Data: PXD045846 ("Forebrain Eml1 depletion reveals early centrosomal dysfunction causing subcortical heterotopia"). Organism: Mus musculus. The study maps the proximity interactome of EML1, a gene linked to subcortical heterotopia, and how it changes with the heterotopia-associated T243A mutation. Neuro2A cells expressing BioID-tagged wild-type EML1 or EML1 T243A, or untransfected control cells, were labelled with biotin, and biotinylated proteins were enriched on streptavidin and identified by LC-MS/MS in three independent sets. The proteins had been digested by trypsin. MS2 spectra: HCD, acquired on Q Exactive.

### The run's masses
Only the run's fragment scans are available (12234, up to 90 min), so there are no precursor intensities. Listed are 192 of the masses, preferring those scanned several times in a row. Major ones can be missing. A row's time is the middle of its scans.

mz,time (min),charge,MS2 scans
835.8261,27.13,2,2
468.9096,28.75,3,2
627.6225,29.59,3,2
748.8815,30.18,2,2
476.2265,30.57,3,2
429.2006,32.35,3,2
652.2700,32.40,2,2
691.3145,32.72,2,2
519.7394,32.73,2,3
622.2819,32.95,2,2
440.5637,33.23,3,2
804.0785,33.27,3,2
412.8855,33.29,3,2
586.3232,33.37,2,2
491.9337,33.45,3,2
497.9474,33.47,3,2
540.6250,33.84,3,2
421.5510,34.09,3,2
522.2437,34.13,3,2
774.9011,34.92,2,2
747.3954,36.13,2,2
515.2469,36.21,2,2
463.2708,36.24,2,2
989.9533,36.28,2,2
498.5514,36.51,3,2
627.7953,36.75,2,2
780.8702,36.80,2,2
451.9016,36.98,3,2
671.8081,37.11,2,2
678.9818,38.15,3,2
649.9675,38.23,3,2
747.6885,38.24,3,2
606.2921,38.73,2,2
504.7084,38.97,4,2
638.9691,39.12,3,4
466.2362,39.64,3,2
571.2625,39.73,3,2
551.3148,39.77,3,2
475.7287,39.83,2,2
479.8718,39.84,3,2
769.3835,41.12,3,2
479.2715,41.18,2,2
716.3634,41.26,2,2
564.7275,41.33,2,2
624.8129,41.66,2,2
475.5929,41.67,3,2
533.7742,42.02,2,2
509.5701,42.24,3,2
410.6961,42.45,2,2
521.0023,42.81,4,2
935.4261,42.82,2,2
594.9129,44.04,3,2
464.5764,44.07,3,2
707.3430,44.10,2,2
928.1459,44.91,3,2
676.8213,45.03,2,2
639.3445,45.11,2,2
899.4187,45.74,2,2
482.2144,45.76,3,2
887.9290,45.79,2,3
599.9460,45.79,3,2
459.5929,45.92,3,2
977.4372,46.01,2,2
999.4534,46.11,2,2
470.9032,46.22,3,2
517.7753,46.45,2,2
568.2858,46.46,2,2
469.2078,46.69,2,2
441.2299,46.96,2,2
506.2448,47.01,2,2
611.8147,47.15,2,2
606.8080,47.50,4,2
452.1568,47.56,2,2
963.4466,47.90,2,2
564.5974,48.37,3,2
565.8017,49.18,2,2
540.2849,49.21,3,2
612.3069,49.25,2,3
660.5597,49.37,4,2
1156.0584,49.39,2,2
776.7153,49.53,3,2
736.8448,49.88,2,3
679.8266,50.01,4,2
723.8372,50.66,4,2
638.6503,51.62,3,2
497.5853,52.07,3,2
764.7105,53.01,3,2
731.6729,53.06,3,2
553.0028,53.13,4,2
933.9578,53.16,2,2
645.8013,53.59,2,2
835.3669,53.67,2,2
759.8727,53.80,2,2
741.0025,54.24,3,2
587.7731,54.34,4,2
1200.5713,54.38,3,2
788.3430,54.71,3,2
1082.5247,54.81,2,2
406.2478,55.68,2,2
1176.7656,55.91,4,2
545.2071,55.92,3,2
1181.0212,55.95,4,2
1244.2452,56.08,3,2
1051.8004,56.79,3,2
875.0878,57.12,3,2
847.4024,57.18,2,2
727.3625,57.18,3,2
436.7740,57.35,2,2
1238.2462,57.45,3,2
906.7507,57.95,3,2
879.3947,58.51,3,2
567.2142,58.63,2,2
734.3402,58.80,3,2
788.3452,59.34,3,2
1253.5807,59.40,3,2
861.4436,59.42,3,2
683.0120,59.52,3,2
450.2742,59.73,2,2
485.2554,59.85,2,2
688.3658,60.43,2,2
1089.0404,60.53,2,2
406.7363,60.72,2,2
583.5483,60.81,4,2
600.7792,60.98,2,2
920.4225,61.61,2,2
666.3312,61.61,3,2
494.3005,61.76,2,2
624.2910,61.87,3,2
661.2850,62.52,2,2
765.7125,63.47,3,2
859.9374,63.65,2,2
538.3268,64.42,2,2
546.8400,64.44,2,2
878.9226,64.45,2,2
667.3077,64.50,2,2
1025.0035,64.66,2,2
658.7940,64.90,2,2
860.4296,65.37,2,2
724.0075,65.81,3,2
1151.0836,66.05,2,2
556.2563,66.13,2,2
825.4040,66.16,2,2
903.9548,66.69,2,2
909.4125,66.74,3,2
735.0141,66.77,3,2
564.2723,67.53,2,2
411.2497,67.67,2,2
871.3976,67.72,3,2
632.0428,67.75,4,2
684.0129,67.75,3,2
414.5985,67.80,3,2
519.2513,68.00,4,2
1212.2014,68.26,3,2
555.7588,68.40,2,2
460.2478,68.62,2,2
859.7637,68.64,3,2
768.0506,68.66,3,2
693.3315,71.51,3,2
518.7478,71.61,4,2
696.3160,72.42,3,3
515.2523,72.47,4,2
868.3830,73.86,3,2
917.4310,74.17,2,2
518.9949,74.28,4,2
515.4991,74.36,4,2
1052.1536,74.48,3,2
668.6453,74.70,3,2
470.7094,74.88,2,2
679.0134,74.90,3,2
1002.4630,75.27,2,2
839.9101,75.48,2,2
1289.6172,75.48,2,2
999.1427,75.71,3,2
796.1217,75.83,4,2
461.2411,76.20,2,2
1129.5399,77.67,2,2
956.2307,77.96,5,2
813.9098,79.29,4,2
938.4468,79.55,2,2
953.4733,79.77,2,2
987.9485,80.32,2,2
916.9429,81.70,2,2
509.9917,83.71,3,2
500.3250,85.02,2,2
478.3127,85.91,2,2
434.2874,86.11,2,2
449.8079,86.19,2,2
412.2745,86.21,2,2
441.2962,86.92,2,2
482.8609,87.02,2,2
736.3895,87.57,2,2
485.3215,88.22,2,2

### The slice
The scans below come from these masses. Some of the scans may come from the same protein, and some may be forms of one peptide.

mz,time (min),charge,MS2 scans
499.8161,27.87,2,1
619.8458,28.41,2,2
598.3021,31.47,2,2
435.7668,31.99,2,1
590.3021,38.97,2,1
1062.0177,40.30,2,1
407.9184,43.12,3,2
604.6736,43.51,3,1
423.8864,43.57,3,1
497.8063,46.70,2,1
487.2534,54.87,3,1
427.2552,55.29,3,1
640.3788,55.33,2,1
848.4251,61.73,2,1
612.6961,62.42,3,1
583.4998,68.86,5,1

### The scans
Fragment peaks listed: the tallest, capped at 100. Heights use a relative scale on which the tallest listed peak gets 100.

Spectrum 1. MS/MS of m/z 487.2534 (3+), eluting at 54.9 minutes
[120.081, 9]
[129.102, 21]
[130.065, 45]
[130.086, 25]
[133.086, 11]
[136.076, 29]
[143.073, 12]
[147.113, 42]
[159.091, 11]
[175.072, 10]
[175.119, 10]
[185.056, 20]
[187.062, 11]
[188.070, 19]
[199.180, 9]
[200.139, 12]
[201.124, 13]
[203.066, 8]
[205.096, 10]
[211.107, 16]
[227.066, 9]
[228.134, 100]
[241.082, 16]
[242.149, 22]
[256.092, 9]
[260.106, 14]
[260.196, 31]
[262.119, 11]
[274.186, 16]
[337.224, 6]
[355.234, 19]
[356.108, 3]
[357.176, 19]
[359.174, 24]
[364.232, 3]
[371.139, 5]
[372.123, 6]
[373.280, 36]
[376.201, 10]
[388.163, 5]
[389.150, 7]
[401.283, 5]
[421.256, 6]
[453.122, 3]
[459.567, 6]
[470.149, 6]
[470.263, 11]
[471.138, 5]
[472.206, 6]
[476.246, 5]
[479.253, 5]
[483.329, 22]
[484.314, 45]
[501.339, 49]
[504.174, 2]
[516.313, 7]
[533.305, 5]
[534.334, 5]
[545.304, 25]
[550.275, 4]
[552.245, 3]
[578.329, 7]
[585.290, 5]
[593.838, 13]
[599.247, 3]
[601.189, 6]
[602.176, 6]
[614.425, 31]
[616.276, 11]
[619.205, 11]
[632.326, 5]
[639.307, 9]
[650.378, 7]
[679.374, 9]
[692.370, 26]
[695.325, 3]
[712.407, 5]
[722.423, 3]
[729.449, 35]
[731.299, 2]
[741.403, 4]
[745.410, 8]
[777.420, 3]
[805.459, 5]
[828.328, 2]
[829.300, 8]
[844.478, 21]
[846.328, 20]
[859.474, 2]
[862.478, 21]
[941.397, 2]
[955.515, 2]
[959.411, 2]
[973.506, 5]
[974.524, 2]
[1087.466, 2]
Suggested sequence: VQMQEDDIQLLK (99%)
Fragment assignments: 228.13 (b2), 501.34 (y4), 484.31 (y4-NH3), 147.11 (y1), 373.28 (y3), 729.45 (y6), 260.20 (y2), 614.43 (y5), 130.09 (y1-NH3), 359.17 (b3), 483.33 (y4-H2O), 242.15 (int. IQ), 129.10 (y1-H2O), 844.48 (y7), 846.33 (b7), 357.18 (int. DIQ), 355.23 (int. IQL), 211.11 (b2-NH3), 260.11 (int. QM), 200.14 (a2), 470.26 (int. DIQL), 616.28 (b5), 829.30 (b7-NH3), 389.15 (int. MQE), 472.21 (int. DDIQ), 371.14 (int. MQE-H2O), 388.16 (int. QMQ), 599.25 (b5-NH3), 731.30 (b6), 504.17 (int. MQED), 959.41 (b8), 941.40 (b8-H2O), 955.52 (y8-H2O), 1087.47 (b9)

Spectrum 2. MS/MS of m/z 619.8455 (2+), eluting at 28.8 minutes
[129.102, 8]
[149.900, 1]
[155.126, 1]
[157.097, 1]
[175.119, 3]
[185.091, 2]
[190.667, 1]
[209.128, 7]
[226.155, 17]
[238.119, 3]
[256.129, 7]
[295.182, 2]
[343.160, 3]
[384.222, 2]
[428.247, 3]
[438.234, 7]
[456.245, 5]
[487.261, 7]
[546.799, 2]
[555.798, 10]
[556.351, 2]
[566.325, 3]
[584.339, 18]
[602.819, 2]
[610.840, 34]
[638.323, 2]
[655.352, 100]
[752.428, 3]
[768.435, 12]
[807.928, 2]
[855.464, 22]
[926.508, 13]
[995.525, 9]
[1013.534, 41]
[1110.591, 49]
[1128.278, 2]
Suggested sequence: KPSASLPAPSGAR (99%)
Fragment assignments: 655.35 (y7), 1110.59 (y12), 1013.53 (y11), 610.84 (precursor-H2O 2+), 855.46 (y9), 584.34 (b6), 226.16 (b2), 926.51 (y10), 768.44 (y8), 555.80 (y12 2+), 995.53 (y11-H2O), 256.13 (int. PSA), 209.13 (b2-NH3), 487.26 (y5), 456.25 (int. PSASL), 752.43 (b8), 566.33 (b6-H2O), 343.16 (int. PSAS), 175.12 (y1), 238.12 (int. PSA-H2O), 638.32 (y7-NH3), 384.22 (b4), 185.09 (int. PS), 157.10 (int. PS-CO)

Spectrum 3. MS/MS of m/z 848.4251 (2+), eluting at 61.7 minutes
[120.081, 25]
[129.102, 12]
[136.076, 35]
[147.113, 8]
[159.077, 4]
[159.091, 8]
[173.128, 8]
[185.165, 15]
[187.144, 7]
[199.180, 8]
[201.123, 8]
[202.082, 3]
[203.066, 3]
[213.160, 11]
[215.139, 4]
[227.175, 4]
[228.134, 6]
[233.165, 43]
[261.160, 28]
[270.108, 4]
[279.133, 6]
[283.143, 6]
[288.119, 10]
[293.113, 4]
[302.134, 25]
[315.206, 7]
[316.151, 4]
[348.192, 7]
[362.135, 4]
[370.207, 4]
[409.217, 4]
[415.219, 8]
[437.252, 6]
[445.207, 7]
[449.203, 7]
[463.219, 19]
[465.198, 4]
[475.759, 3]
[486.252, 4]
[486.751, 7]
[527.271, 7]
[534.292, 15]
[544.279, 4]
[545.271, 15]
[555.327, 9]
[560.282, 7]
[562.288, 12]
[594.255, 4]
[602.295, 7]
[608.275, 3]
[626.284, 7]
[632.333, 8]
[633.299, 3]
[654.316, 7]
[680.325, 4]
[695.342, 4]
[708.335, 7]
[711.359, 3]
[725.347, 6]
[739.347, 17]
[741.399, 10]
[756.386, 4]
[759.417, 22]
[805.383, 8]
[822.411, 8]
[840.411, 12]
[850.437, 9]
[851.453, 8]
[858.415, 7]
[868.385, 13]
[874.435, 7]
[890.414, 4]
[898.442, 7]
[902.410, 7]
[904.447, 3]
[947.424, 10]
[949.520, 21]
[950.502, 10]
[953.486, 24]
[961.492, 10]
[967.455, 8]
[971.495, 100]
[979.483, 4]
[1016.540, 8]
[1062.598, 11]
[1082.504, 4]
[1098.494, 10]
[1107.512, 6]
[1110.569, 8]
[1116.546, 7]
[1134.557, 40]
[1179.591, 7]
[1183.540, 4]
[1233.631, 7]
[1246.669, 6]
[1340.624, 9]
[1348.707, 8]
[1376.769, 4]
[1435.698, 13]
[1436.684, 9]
Suggested sequence: FLSDVYPDGFKGHTL (99%)
Fragment assignments: 971.50 (y9), 233.17 (a2), 1134.56 (y10), 136.08 (imm. Y), 261.16 (b2), 302.13 (int. SDV), 120.08 (imm. F), 953.49 (y9-H2O), 759.42 (y7), 463.22 (b4), 534.29 (a5), 545.27 (int. PDGFK), 1435.70 (y13), 562.29 (b5), 741.40 (y7-H2O), 555.33 (y5), 201.12 (int. LS), 173.13 (int. LS-CO), 822.41 (b7), 415.22 (int. LSDV), 445.21 (b4-H2O), 1233.63 (y11), 874.44 (y8), 602.30 (int. PDGFKG), 1116.55 (y10-H2O), 348.19 (b3), 725.35 (b6), 544.28 (b5-H2O), 486.25 (y9 2+), 215.14 (y2-H2O), 409.22 (y4-H2O), 370.21 (y3), 316.15 (int. LSD), 465.20 (int. SDVY), 270.11 (int. PDG), 203.07 (int. SD)

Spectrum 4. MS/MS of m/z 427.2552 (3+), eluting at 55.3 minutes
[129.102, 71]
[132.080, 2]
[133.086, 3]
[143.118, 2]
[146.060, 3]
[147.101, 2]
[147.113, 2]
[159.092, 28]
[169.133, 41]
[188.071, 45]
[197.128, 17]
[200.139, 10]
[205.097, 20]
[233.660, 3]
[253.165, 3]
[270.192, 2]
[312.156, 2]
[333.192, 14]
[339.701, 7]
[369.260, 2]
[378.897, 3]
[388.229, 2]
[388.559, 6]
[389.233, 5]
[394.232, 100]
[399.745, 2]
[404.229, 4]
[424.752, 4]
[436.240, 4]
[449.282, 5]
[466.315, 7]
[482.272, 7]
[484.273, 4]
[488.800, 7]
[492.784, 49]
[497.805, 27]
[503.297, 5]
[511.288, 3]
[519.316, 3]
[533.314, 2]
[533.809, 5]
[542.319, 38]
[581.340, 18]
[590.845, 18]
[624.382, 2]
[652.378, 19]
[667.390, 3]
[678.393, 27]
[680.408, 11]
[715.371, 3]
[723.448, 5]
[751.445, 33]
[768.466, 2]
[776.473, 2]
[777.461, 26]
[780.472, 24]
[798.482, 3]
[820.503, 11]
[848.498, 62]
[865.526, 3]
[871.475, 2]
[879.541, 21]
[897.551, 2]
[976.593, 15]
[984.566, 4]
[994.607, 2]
Suggested sequence: VPVIRPDVAKW (99%)
Fragment assignments: 394.23 (y10 3+), 492.78 (y8 2+), 169.13 (a2), 542.32 (y9 2+), 159.09 (imm. W), 678.39 (int. PVIRPD), 777.46 (b7), 205.10 (y1), 590.85 (y10 2+), 197.13 (b2), 333.19 (y2), 466.32 (int. PVIR), 482.27 (int. IRPD), 533.81 (y9-NH3 2+), 503.30 (y4), 389.23 (b7 2+), 484.27 (y8-NH3 2+), 436.24 (y7 2+), 984.57 (y8), 404.23 (y3), 715.37 (y6), 511.29 (int. PDVAK), 369.26 (int. VIR), 533.31 (y9-H2O 2+), 312.16 (int. PDV), 871.48 (y7)

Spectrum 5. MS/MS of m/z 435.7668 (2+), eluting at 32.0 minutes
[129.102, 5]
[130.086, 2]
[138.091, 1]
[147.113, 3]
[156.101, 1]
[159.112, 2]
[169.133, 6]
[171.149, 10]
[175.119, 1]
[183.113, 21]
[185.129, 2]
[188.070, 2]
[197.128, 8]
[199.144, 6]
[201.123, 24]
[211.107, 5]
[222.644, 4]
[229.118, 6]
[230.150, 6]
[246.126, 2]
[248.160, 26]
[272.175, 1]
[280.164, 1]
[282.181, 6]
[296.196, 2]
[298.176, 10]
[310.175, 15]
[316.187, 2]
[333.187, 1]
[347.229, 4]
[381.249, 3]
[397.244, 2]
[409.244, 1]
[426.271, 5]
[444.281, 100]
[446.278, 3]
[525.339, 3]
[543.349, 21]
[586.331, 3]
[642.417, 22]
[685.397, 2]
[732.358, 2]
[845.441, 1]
Suggested sequence: EVVVPVTK (99%)
Fragment assignments: 444.28 (y4), 248.16 (y2), 201.12 (a2), 642.42 (y6), 543.35 (y5), 310.18 (b3-H2O), 171.15 (int. VV-CO), 298.18 (int. PVT), 197.13 (int. VP), 230.15 (y2-H2O), 169.13 (int. VP-CO), 229.12 (b2), 199.14 (int. VV), 426.27 (y4-H2O), 211.11 (b2-H2O), 129.10 (y1-H2O), 222.64 (y4 2+), 347.23 (y3), 147.11 (y1), 525.34 (y5-H2O), 296.20 (int. VVP), 397.24 (int. VPVT), 130.09 (y1-NH3), 280.16 (int. PVT-H2O), 409.24 (b4-H2O), 272.18 (y5 2+)

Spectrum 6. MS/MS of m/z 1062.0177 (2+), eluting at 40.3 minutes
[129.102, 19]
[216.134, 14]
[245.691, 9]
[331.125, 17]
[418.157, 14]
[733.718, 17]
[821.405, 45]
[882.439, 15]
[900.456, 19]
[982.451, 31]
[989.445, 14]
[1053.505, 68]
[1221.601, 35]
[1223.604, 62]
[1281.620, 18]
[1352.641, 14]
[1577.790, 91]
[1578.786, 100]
Suggested sequence: NSESKPKEPAFSPEEGYVK (90%)
Fragment assignments: 1578.79 (y14 isotope), 1577.79 (y14), 1053.51 (precursor-NH3 2+), 1223.60 (y11), 821.41 (y7), 129.10 (y1-H2O), 331.13 (b3), 882.44 (b8-H2O), 216.13 (int. SK), 1352.64 (y12), 418.16 (b4)

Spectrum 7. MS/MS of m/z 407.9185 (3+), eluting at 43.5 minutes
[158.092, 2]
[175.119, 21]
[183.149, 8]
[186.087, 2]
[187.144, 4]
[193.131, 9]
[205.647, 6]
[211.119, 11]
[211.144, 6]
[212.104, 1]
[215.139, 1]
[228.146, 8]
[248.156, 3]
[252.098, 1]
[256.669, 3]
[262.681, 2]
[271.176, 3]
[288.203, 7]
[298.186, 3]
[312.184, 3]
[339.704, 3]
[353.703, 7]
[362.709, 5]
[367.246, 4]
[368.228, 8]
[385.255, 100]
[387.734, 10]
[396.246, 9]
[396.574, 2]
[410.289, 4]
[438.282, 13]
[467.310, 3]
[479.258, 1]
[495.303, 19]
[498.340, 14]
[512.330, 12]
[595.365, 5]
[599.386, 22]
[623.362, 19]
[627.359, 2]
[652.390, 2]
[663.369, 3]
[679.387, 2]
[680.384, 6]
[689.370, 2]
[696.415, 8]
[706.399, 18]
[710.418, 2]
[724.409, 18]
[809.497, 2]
Suggested sequence: ARPLGQTLPLR (99%)
Fragment assignments: 385.26 (y3), 599.39 (y5), 175.12 (y1), 623.36 (b6), 495.30 (b5), 724.41 (b7), 706.40 (b7-H2O), 498.34 (y4), 438.28 (b4), 211.12 (b2-NH3), 193.13 (y3 2+), 696.42 (a7), 228.15 (b2), 183.15 (int. PL-CO), 368.23 (y3-NH3), 353.70 (b7-H2O 2+), 288.20 (y2), 211.14 (int. PL), 362.71 (b7 2+), 595.37 (a6), 187.14 (int. TL-CO), 410.29 (a4), 367.25 (y3-H2O), 248.16 (b5 2+), 312.18 (b6 2+), 467.31 (a5), 271.18 (y2-NH3), 710.42 (y6-NH3), 186.09 (int. GQ), 158.09 (y1-NH3), 215.14 (int. TL)

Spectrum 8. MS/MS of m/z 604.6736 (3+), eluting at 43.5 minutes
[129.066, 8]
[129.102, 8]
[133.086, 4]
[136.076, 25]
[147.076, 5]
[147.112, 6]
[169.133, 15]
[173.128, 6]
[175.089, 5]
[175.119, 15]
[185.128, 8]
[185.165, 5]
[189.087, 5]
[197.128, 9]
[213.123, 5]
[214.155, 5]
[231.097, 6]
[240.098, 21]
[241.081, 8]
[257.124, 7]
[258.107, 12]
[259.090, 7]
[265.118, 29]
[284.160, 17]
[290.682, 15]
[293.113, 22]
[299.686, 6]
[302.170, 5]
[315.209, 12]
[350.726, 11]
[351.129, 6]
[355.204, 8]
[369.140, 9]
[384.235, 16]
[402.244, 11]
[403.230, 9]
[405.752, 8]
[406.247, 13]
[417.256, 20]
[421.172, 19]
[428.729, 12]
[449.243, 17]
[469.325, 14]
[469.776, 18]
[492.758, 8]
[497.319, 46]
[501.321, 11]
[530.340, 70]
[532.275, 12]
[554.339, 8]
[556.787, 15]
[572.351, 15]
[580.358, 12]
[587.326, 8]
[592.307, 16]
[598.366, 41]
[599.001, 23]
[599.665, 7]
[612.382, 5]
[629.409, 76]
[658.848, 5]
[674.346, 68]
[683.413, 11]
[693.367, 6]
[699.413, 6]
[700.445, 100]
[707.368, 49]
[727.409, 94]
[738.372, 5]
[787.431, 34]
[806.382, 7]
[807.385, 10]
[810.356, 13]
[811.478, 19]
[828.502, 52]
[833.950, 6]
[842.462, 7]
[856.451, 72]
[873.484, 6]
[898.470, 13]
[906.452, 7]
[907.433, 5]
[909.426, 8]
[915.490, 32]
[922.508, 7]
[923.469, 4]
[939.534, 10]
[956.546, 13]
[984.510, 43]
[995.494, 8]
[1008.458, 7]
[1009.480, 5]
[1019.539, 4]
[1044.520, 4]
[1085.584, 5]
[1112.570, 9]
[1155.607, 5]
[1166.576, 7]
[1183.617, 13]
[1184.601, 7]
Suggested sequence: RLNITEEQQAVLNRK (99%)
Fragment assignments: 700.45 (y6), 727.41 (b6), 629.41 (y5), 856.45 (b7), 530.34 (y4), 828.50 (y7), 497.32 (b4), 984.51 (b8), 598.37 (b5), 599.00 (precursor-NH3 3+), 240.10 (int. EQ-H2O), 417.26 (y3), 811.48 (y7-NH3), 384.24 (b3), 592.31 (b10 2+), 556.79 (b9 2+), 290.68 (b5-H2O 2+), 469.33 (a4), 258.11 (int. EQ), 428.73 (b7 2+), 315.21 (y5 2+), 580.36 (b5-H2O), 350.73 (y6 2+), 683.41 (y6-NH3), 939.53 (y8-NH3), 1112.57 (b9), 355.20 (b6-H2O 2+), 129.10 (y1-H2O), 492.76 (b8 2+), 241.08 (int. EE-H2O), 1166.58 (b10-NH3), 259.09 (int. EE), 257.12 (int. QQ), 147.11 (y1), 231.10 (int. TE), 699.41 (a6), 299.69 (b5 2+), 612.38 (y5-NH3)

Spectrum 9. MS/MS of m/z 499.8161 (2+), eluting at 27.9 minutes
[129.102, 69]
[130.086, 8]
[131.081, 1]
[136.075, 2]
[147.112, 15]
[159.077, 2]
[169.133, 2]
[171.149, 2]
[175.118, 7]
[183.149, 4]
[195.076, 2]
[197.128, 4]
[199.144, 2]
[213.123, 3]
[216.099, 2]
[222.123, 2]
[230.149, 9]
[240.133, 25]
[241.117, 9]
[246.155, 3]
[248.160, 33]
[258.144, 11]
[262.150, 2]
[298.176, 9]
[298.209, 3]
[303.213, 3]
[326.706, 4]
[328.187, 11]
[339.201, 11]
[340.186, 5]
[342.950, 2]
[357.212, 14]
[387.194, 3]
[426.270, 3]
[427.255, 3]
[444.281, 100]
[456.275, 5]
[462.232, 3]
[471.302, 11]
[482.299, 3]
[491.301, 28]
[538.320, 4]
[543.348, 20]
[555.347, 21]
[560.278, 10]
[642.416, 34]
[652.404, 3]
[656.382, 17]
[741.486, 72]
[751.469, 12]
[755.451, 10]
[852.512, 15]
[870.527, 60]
Relative to scan 5, the neutral mass is about 128.10 Da heavier. Shared peaks include scan 5's y1, y2, y4, y5 and y6. Moved by the same mass: scan 5's b2 to 357.21 (b3 here).
Suggested sequence: KEVVVPVTK (99%)
Fragment assignments: 444.28 (y4), 741.49 (y7), 129.10 (y1-H2O), 870.53 (y8), 642.42 (y6), 248.16 (y2), 491.30 (precursor-NH3 2+), 240.13 (b2-H2O), 555.35 (b5), 543.35 (y5), 852.51 (b8), 147.11 (y1), 357.21 (b3), 751.47 (b7), 328.19 (int. EVV), 258.14 (b2), 339.20 (b3-H2O), 230.15 (a2), 241.12 (b2-NH3), 298.18 (int. PVT), 130.09 (y1-NH3), 456.28 (b4), 340.19 (b3-NH3), 326.71 (b6 2+), 197.13 (int. VP), 538.32 (b5-NH3), 426.27 (y4-H2O), 652.40 (b6), 298.21 (int. VVV), 427.26 (y4-NH3), 171.15 (int. VV-CO), 169.13 (int. VP-CO), 199.14 (int. VV)

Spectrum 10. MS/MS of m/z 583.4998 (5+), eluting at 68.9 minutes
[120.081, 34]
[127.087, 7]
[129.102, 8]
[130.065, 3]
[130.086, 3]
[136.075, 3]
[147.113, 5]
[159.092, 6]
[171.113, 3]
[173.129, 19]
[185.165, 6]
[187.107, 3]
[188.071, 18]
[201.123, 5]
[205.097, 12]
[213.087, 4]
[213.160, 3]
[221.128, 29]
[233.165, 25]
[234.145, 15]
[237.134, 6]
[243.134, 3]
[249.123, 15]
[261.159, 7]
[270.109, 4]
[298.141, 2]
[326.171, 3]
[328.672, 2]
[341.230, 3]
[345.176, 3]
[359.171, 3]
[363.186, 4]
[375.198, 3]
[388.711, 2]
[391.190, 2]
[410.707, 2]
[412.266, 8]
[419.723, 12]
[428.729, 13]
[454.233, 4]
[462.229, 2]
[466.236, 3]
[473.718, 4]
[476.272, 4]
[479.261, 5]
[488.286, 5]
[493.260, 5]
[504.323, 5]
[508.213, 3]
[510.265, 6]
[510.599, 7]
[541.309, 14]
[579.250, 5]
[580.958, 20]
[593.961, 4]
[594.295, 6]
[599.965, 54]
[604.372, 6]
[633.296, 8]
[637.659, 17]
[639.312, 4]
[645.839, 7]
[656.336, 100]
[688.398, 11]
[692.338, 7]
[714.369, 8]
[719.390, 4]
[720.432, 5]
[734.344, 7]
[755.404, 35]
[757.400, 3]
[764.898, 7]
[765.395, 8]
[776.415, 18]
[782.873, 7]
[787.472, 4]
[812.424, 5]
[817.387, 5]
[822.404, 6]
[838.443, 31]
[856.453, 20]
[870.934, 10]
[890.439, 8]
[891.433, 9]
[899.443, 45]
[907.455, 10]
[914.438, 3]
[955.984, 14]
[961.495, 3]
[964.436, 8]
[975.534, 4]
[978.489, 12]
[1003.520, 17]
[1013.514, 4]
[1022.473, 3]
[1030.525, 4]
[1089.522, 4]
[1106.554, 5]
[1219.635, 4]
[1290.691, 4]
Suggested sequence: RLAAEDVTFIGPDTHAIQAMGDKIESK (99%)
Fragment assignments: 656.34 (b6), 599.97 (y17 3+), 899.44 (y17 2+), 755.40 (b7), 120.08 (imm. F), 838.44 (b8-H2O), 221.13 (int. TF-CO), 233.17 (int. FI-CO), 856.45 (b8), 580.96 (y16 3+), 173.13 (int. VT-CO), 776.42 (y7), 1003.52 (b9), 637.66 (y18 3+), 249.12 (int. TF), 234.15 (y2), 541.31 (b5), 955.98 (y18 2+), 428.73 (b8 2+), 419.72 (b8-H2O 2+), 978.49 (y9), 870.93 (y16 2+), 907.46 (y8), 765.40 (y14 2+ isotope), 714.37 (y13 2+), 129.10 (y1-H2O), 412.27 (b4), 261.16 (int. FI), 764.90 (y14 2+), 645.84 (y12 2+), 510.60 (y14 3+ isotope), 127.09 (b2-NH3 2+), 822.40 (y15 2+), 510.27 (y14 3+), 604.37 (y5), 493.26 (b9-H2O 2+), 201.12 (int. VT), 1106.55 (y10), 147.11 (y1), 639.31 (b6-NH3), 476.27 (y4), 1219.64 (y11), 1089.52 (y10-NH3), 213.09 (int. PD), 363.19 (y3), 719.39 (y6), 454.23 (y8 2+), 270.11 (int. GPD), 345.18 (y3-H2O), 243.13 (int. IE), 341.23 (b3), 171.11 (int. IG), 130.09 (y1-NH3), 388.71 (y7 2+), 328.67 (b6 2+)

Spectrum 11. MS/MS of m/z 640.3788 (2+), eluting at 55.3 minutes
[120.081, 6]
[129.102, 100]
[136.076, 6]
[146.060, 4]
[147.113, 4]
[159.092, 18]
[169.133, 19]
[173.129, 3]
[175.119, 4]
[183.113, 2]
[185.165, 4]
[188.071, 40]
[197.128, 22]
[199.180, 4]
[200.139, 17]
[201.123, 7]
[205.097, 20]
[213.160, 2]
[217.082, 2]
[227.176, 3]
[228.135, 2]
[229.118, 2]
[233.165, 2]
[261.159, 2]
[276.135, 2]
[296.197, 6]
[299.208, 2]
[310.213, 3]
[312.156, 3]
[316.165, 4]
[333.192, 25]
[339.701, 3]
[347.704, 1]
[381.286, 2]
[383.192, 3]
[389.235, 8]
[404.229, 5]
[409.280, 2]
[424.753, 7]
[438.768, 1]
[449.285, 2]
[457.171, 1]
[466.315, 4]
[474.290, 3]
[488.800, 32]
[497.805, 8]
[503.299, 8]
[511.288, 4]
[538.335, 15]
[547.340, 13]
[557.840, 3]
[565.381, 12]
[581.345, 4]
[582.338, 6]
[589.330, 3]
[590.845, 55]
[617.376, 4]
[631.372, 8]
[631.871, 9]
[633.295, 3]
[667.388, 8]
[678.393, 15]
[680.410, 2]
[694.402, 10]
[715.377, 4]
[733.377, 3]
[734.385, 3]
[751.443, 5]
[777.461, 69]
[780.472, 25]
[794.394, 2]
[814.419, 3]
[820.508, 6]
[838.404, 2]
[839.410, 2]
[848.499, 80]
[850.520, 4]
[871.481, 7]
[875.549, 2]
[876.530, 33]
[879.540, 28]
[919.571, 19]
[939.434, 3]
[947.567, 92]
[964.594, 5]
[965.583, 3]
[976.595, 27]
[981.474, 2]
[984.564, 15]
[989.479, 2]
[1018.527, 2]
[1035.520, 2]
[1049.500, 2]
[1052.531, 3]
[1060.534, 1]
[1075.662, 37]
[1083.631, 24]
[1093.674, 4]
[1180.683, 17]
The same neutral mass as scan 4, in a different charge state and at about the same time. Shared peaks include scan 4's y1, y2, y3, y4, y6, y7, y8 and y10 2+.
Suggested sequence: VPVIRPDVAKW (99%)
Fragment assignments: 947.57 (b9), 777.46 (b7), 590.85 (y10 2+), 1075.66 (b10), 876.53 (b8), 333.19 (y2), 1083.63 (y9), 197.13 (b2), 205.10 (y1), 169.13 (a2), 919.57 (a9), 159.09 (imm. W), 1180.68 (y10), 200.14 (int. AK), 678.39 (int. PVIRPD), 538.34 (b10 2+), 984.56 (y8), 565.38 (b5), 631.87 (precursor-NH3 2+), 389.24 (b7 2+), 503.30 (y4), 631.37 (precursor-H2O 2+), 871.48 (y7), 296.20 (b3), 582.34 (y10-NH3 2+), 404.23 (y3), 185.17 (int. VI-CO), 511.29 (int. PDVAK), 466.32 (int. PVIR), 715.38 (y6), 316.17 (y2-NH3), 383.19 (int. PDVA), 474.29 (b9 2+), 312.16 (int. PDV), 310.21 (int. PVI), 381.29 (a4), 409.28 (b4), 299.21 (int. VAK), 213.16 (int. VI), 438.77 (b8 2+)

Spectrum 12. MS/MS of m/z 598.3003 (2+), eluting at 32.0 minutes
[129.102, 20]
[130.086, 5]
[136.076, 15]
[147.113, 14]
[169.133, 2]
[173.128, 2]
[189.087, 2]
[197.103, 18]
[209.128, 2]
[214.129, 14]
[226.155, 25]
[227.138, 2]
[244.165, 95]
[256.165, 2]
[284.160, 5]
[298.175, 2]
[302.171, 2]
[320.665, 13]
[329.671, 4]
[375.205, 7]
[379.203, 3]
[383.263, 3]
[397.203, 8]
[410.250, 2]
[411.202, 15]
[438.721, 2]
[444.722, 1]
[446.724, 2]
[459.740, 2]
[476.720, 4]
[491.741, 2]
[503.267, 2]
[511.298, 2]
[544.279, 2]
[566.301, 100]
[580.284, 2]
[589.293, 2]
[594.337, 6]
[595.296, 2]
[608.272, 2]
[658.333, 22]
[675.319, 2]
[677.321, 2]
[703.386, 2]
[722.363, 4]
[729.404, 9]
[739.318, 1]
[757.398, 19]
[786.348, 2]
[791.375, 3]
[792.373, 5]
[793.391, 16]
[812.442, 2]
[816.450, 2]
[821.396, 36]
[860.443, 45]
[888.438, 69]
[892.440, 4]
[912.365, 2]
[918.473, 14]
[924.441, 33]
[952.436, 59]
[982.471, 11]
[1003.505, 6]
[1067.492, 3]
Suggested sequence: GRPVTM(ox)YMPK (99%)
Fragment assignments: 566.30 (precursor-CH4SO 2+), 244.17 (y2), 888.44 (b8-CH4SO), 952.44 (b8), 821.40 (b7), 924.44 (a8), 226.16 (y2-H2O), 658.33 (b6), 129.10 (y1-H2O), 757.40 (b7-CH4SO), 197.10 (b2-NH3), 411.20 (b7 2+), 136.08 (imm. Y), 214.13 (b2), 147.11 (y1), 918.47 (y8-CH4SO), 320.67 (b6-H2O 2+), 982.47 (y8), 375.21 (y3), 594.34 (b6-CH4SO), 130.09 (y1-NH3), 476.72 (b8 2+), 329.67 (b6 2+), 227.14 (y2-NH3), 410.25 (b4), 589.29 (precursor-H2O 2+), 511.30 (b5), 786.35 (y6), 608.27 (int. PVTM(ox)Y), 459.74 (y8-CH4SO 2+), 491.74 (y8 2+), 298.18 (int. PVT), 739.32 (int. PVTM(ox)YM)

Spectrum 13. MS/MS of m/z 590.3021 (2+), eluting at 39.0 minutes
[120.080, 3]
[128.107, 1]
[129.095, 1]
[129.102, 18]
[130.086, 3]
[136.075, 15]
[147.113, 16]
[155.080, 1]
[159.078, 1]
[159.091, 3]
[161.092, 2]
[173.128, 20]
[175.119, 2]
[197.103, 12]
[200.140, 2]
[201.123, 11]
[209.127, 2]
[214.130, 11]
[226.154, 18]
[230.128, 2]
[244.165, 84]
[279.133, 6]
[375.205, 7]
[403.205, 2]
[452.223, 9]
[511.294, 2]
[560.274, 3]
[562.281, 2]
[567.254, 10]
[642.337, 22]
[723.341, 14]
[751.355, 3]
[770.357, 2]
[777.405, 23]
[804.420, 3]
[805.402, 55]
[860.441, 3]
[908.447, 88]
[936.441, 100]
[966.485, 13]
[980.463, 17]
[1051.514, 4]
Relative to scan 12, the neutral mass is about 16.00 Da lighter. Recurring here: that scan's b2, b5, y1, y2 and y3. Moved by the same mass, divided by the ion's charge: scan 12's b6 to 642.34, b7 to 805.40, b7 2+ to 403.21, b8 to 936.44, y6 to 770.36.
Suggested sequence: GRPVTMYMPK (99%)
Fragment assignments: 936.44 (b8), 908.45 (a8), 244.17 (y2), 805.40 (b7), 777.41 (a7), 642.34 (b6), 173.13 (int. VT-CO), 226.15 (y2-H2O), 129.10 (y1-H2O), 147.11 (y1), 136.08 (imm. Y), 966.49 (y8), 197.10 (b2-NH3), 201.12 (int. VT), 214.13 (b2), 375.21 (y3), 130.09 (y1-NH3), 770.36 (y6), 511.29 (b5), 403.21 (b7 2+)

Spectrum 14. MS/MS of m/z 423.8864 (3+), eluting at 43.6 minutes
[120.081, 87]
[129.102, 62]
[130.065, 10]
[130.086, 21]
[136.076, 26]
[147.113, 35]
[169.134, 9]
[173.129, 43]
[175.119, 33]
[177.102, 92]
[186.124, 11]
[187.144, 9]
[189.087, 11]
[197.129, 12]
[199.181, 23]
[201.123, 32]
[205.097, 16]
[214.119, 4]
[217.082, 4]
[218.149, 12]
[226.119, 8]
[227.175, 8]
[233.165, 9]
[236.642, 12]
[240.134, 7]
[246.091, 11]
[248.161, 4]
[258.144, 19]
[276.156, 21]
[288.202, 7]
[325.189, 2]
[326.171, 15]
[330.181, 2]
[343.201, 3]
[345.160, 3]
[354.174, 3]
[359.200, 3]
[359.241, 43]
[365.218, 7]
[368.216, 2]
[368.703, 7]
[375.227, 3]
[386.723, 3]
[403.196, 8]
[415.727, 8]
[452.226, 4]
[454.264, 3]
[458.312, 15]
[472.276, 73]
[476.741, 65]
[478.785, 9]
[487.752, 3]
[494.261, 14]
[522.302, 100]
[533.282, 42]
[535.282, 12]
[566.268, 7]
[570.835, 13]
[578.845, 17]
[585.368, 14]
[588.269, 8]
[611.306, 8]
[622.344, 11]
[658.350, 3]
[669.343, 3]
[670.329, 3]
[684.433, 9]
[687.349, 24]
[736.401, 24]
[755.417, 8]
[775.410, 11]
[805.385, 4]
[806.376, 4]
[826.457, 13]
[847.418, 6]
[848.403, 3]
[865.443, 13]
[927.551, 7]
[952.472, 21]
Suggested sequence: GFLSENKEFAK (99%)
Fragment assignments: 177.10 (a2), 120.08 (imm. F), 476.74 (y8 2+), 129.10 (y1-H2O), 533.28 (y9 2+), 147.11 (y1), 201.12 (y2-NH3), 736.40 (y6), 130.09 (y1-NH3), 952.47 (y8), 205.10 (b2), 494.26 (y4), 865.44 (y7), 218.15 (y2), 365.22 (y3), 368.70 (y6 2+)

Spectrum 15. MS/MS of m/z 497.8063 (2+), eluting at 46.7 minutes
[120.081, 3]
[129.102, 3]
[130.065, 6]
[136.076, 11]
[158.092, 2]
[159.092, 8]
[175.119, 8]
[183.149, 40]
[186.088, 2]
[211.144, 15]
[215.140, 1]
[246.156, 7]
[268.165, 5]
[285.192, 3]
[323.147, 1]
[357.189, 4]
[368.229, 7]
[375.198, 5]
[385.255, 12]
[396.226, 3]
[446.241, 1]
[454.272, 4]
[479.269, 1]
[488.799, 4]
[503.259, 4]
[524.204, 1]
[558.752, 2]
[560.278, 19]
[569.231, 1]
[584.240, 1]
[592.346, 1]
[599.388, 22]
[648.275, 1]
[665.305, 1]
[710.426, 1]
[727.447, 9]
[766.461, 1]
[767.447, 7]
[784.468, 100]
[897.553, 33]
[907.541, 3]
Against scan 7, this peptide measures about 227.14 Da lighter. Recurring here: that scan's y1, y3 and y5. Moved by the same mass: scan 7's b4 to 211.14 (b2 here), b5 to 268.17 (b3 here), b6 to 396.23 (b4 here).
Suggested sequence: PLGQTLPLR (99%)
Fragment assignments: 784.47 (y7), 183.15 (a2), 897.55 (y8), 599.39 (y5), 211.14 (b2), 385.26 (y3), 727.45 (y6), 175.12 (y1), 767.45 (y7-NH3), 368.23 (y3-NH3), 268.17 (b3), 488.80 (precursor-H2O 2+), 396.23 (b4), 186.09 (int. GQ), 158.09 (y1-NH3), 766.46 (y7-H2O), 215.14 (int. TL), 710.43 (y6-NH3), 592.35 (b6-H2O)

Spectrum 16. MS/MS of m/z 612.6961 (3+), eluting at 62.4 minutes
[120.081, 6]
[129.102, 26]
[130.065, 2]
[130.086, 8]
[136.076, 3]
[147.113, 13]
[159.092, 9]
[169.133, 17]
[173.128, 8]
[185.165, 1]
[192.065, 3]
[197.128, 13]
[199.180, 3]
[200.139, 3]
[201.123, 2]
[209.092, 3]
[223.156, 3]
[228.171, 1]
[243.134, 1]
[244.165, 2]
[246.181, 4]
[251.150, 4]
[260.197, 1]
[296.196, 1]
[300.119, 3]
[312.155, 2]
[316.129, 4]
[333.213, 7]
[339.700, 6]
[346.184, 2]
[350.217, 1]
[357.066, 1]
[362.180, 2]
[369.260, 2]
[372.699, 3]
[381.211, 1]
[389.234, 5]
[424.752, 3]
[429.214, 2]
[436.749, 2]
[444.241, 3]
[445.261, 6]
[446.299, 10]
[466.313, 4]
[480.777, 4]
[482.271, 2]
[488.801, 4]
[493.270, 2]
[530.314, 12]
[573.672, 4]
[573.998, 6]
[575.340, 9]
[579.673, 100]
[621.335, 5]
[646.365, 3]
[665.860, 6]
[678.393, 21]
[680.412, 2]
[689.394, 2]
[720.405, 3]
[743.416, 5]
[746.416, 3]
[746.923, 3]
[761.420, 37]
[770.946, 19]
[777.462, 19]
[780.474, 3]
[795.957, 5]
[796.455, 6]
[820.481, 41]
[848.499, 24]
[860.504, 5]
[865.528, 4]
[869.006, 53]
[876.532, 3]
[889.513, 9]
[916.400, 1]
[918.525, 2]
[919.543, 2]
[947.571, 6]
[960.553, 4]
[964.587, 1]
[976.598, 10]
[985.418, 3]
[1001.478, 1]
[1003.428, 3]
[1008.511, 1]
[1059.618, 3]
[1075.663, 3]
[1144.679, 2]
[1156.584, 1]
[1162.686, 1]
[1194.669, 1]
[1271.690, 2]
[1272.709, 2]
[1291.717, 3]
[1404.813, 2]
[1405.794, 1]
Compared with scan 4, the neutral mass is about 556.32 Da heavier. The peaks in common include scan 4's b2, b7 and b7 2+. Shifted by that mass: that scan's y1 to 761.42 (y6 here), y2 to 889.51 (y7 here), y3 to 960.55 (y8 here), y4 to 1059.62 (y9 here), y6 to 1271.69 (y11 here).
Suggested sequence: VPVIRPDVAKWELSVK (99%)
Fragment assignments: 579.67 (y15 3+), 869.01 (y15 2+), 820.48 (y14 2+), 761.42 (y6), 129.10 (y1-H2O), 678.39 (int. PVIRPD), 770.95 (y13 2+), 777.46 (b7), 169.13 (a2), 147.11 (y1), 197.13 (b2), 530.31 (y9 2+), 446.30 (y4), 575.34 (y5), 889.51 (y7), 159.09 (imm. W), 130.09 (y1-NH3), 173.13 (int. LS-CO), 333.21 (y3), 796.46 (b14 2+ isotope), 947.57 (b9), 445.26 (y7 2+), 795.96 (b14 2+), 389.23 (b7 2+), 743.42 (y6-H2O), 960.55 (y8), 246.18 (y2), 316.13 (int. WE), 480.78 (y8 2+), 466.31 (int. PVIR), 1059.62 (y9), 876.53 (b8), 200.14 (int. AK), 1075.66 (b10), 372.70 (y6-NH3 2+), 482.27 (int. IRPD), 1271.69 (y11), 201.12 (int. LS), 429.21 (int. WEL), 312.16 (int. PDV), 436.75 (y7-NH3 2+), 369.26 (int. VIR), 381.21 (y6 2+), 228.17 (y2-H2O), 243.13 (int. EL), 296.20 (b3)

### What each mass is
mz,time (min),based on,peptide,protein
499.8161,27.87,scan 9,KEVVVPVTK,Eml1
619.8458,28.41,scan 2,KPSASLPAPSGAR,Eml1
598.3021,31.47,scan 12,GRPVTM(ox)YMPK,Eml1
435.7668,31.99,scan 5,EVVVPVTK,Eml1
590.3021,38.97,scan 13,GRPVTMYMPK,Eml1
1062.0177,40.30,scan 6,NSESKPKEPAFSPEEGYVK,Eml1
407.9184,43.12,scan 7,ARPLGQTLPLR,Eml1
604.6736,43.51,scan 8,RLNITEEQQAVLNRK,Eml1
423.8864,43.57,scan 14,GFLSENKEFAK,Pcca
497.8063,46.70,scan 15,PLGQTLPLR,Eml1
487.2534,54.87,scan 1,VQMQEDDIQLLK,Eml1
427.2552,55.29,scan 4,VPVIRPDVAKW,Pcca
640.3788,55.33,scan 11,VPVIRPDVAKW,Pcca
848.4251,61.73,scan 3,FLSDVYPDGFKGHTL,Pcca
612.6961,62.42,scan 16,VPVIRPDVAKWELSVK,Pcca
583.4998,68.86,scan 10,RLAAEDVTFIGPDTHAIQAMGDKIESK,Pcca

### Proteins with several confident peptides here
- Scans 1, 2, 5, 6, 7, 8, 9, 12, 13 and 15: 9 peptides of Echinoderm microtubule-associated protein-like 1 (Eml1, Q05BC3). These scans cover residues 45-56, 65-79, 84-94, 106-127, 169-187 and 192-201 of its 814 residues.
- Scans 3, 4, 10, 11, 14 and 16: 5 peptides of Propionyl-CoA carboxylase alpha chain, mitochondrial (Pcca, Q91ZA3). These scans cover residues 140-177, 499-513 and 545-560 of its 724 residues.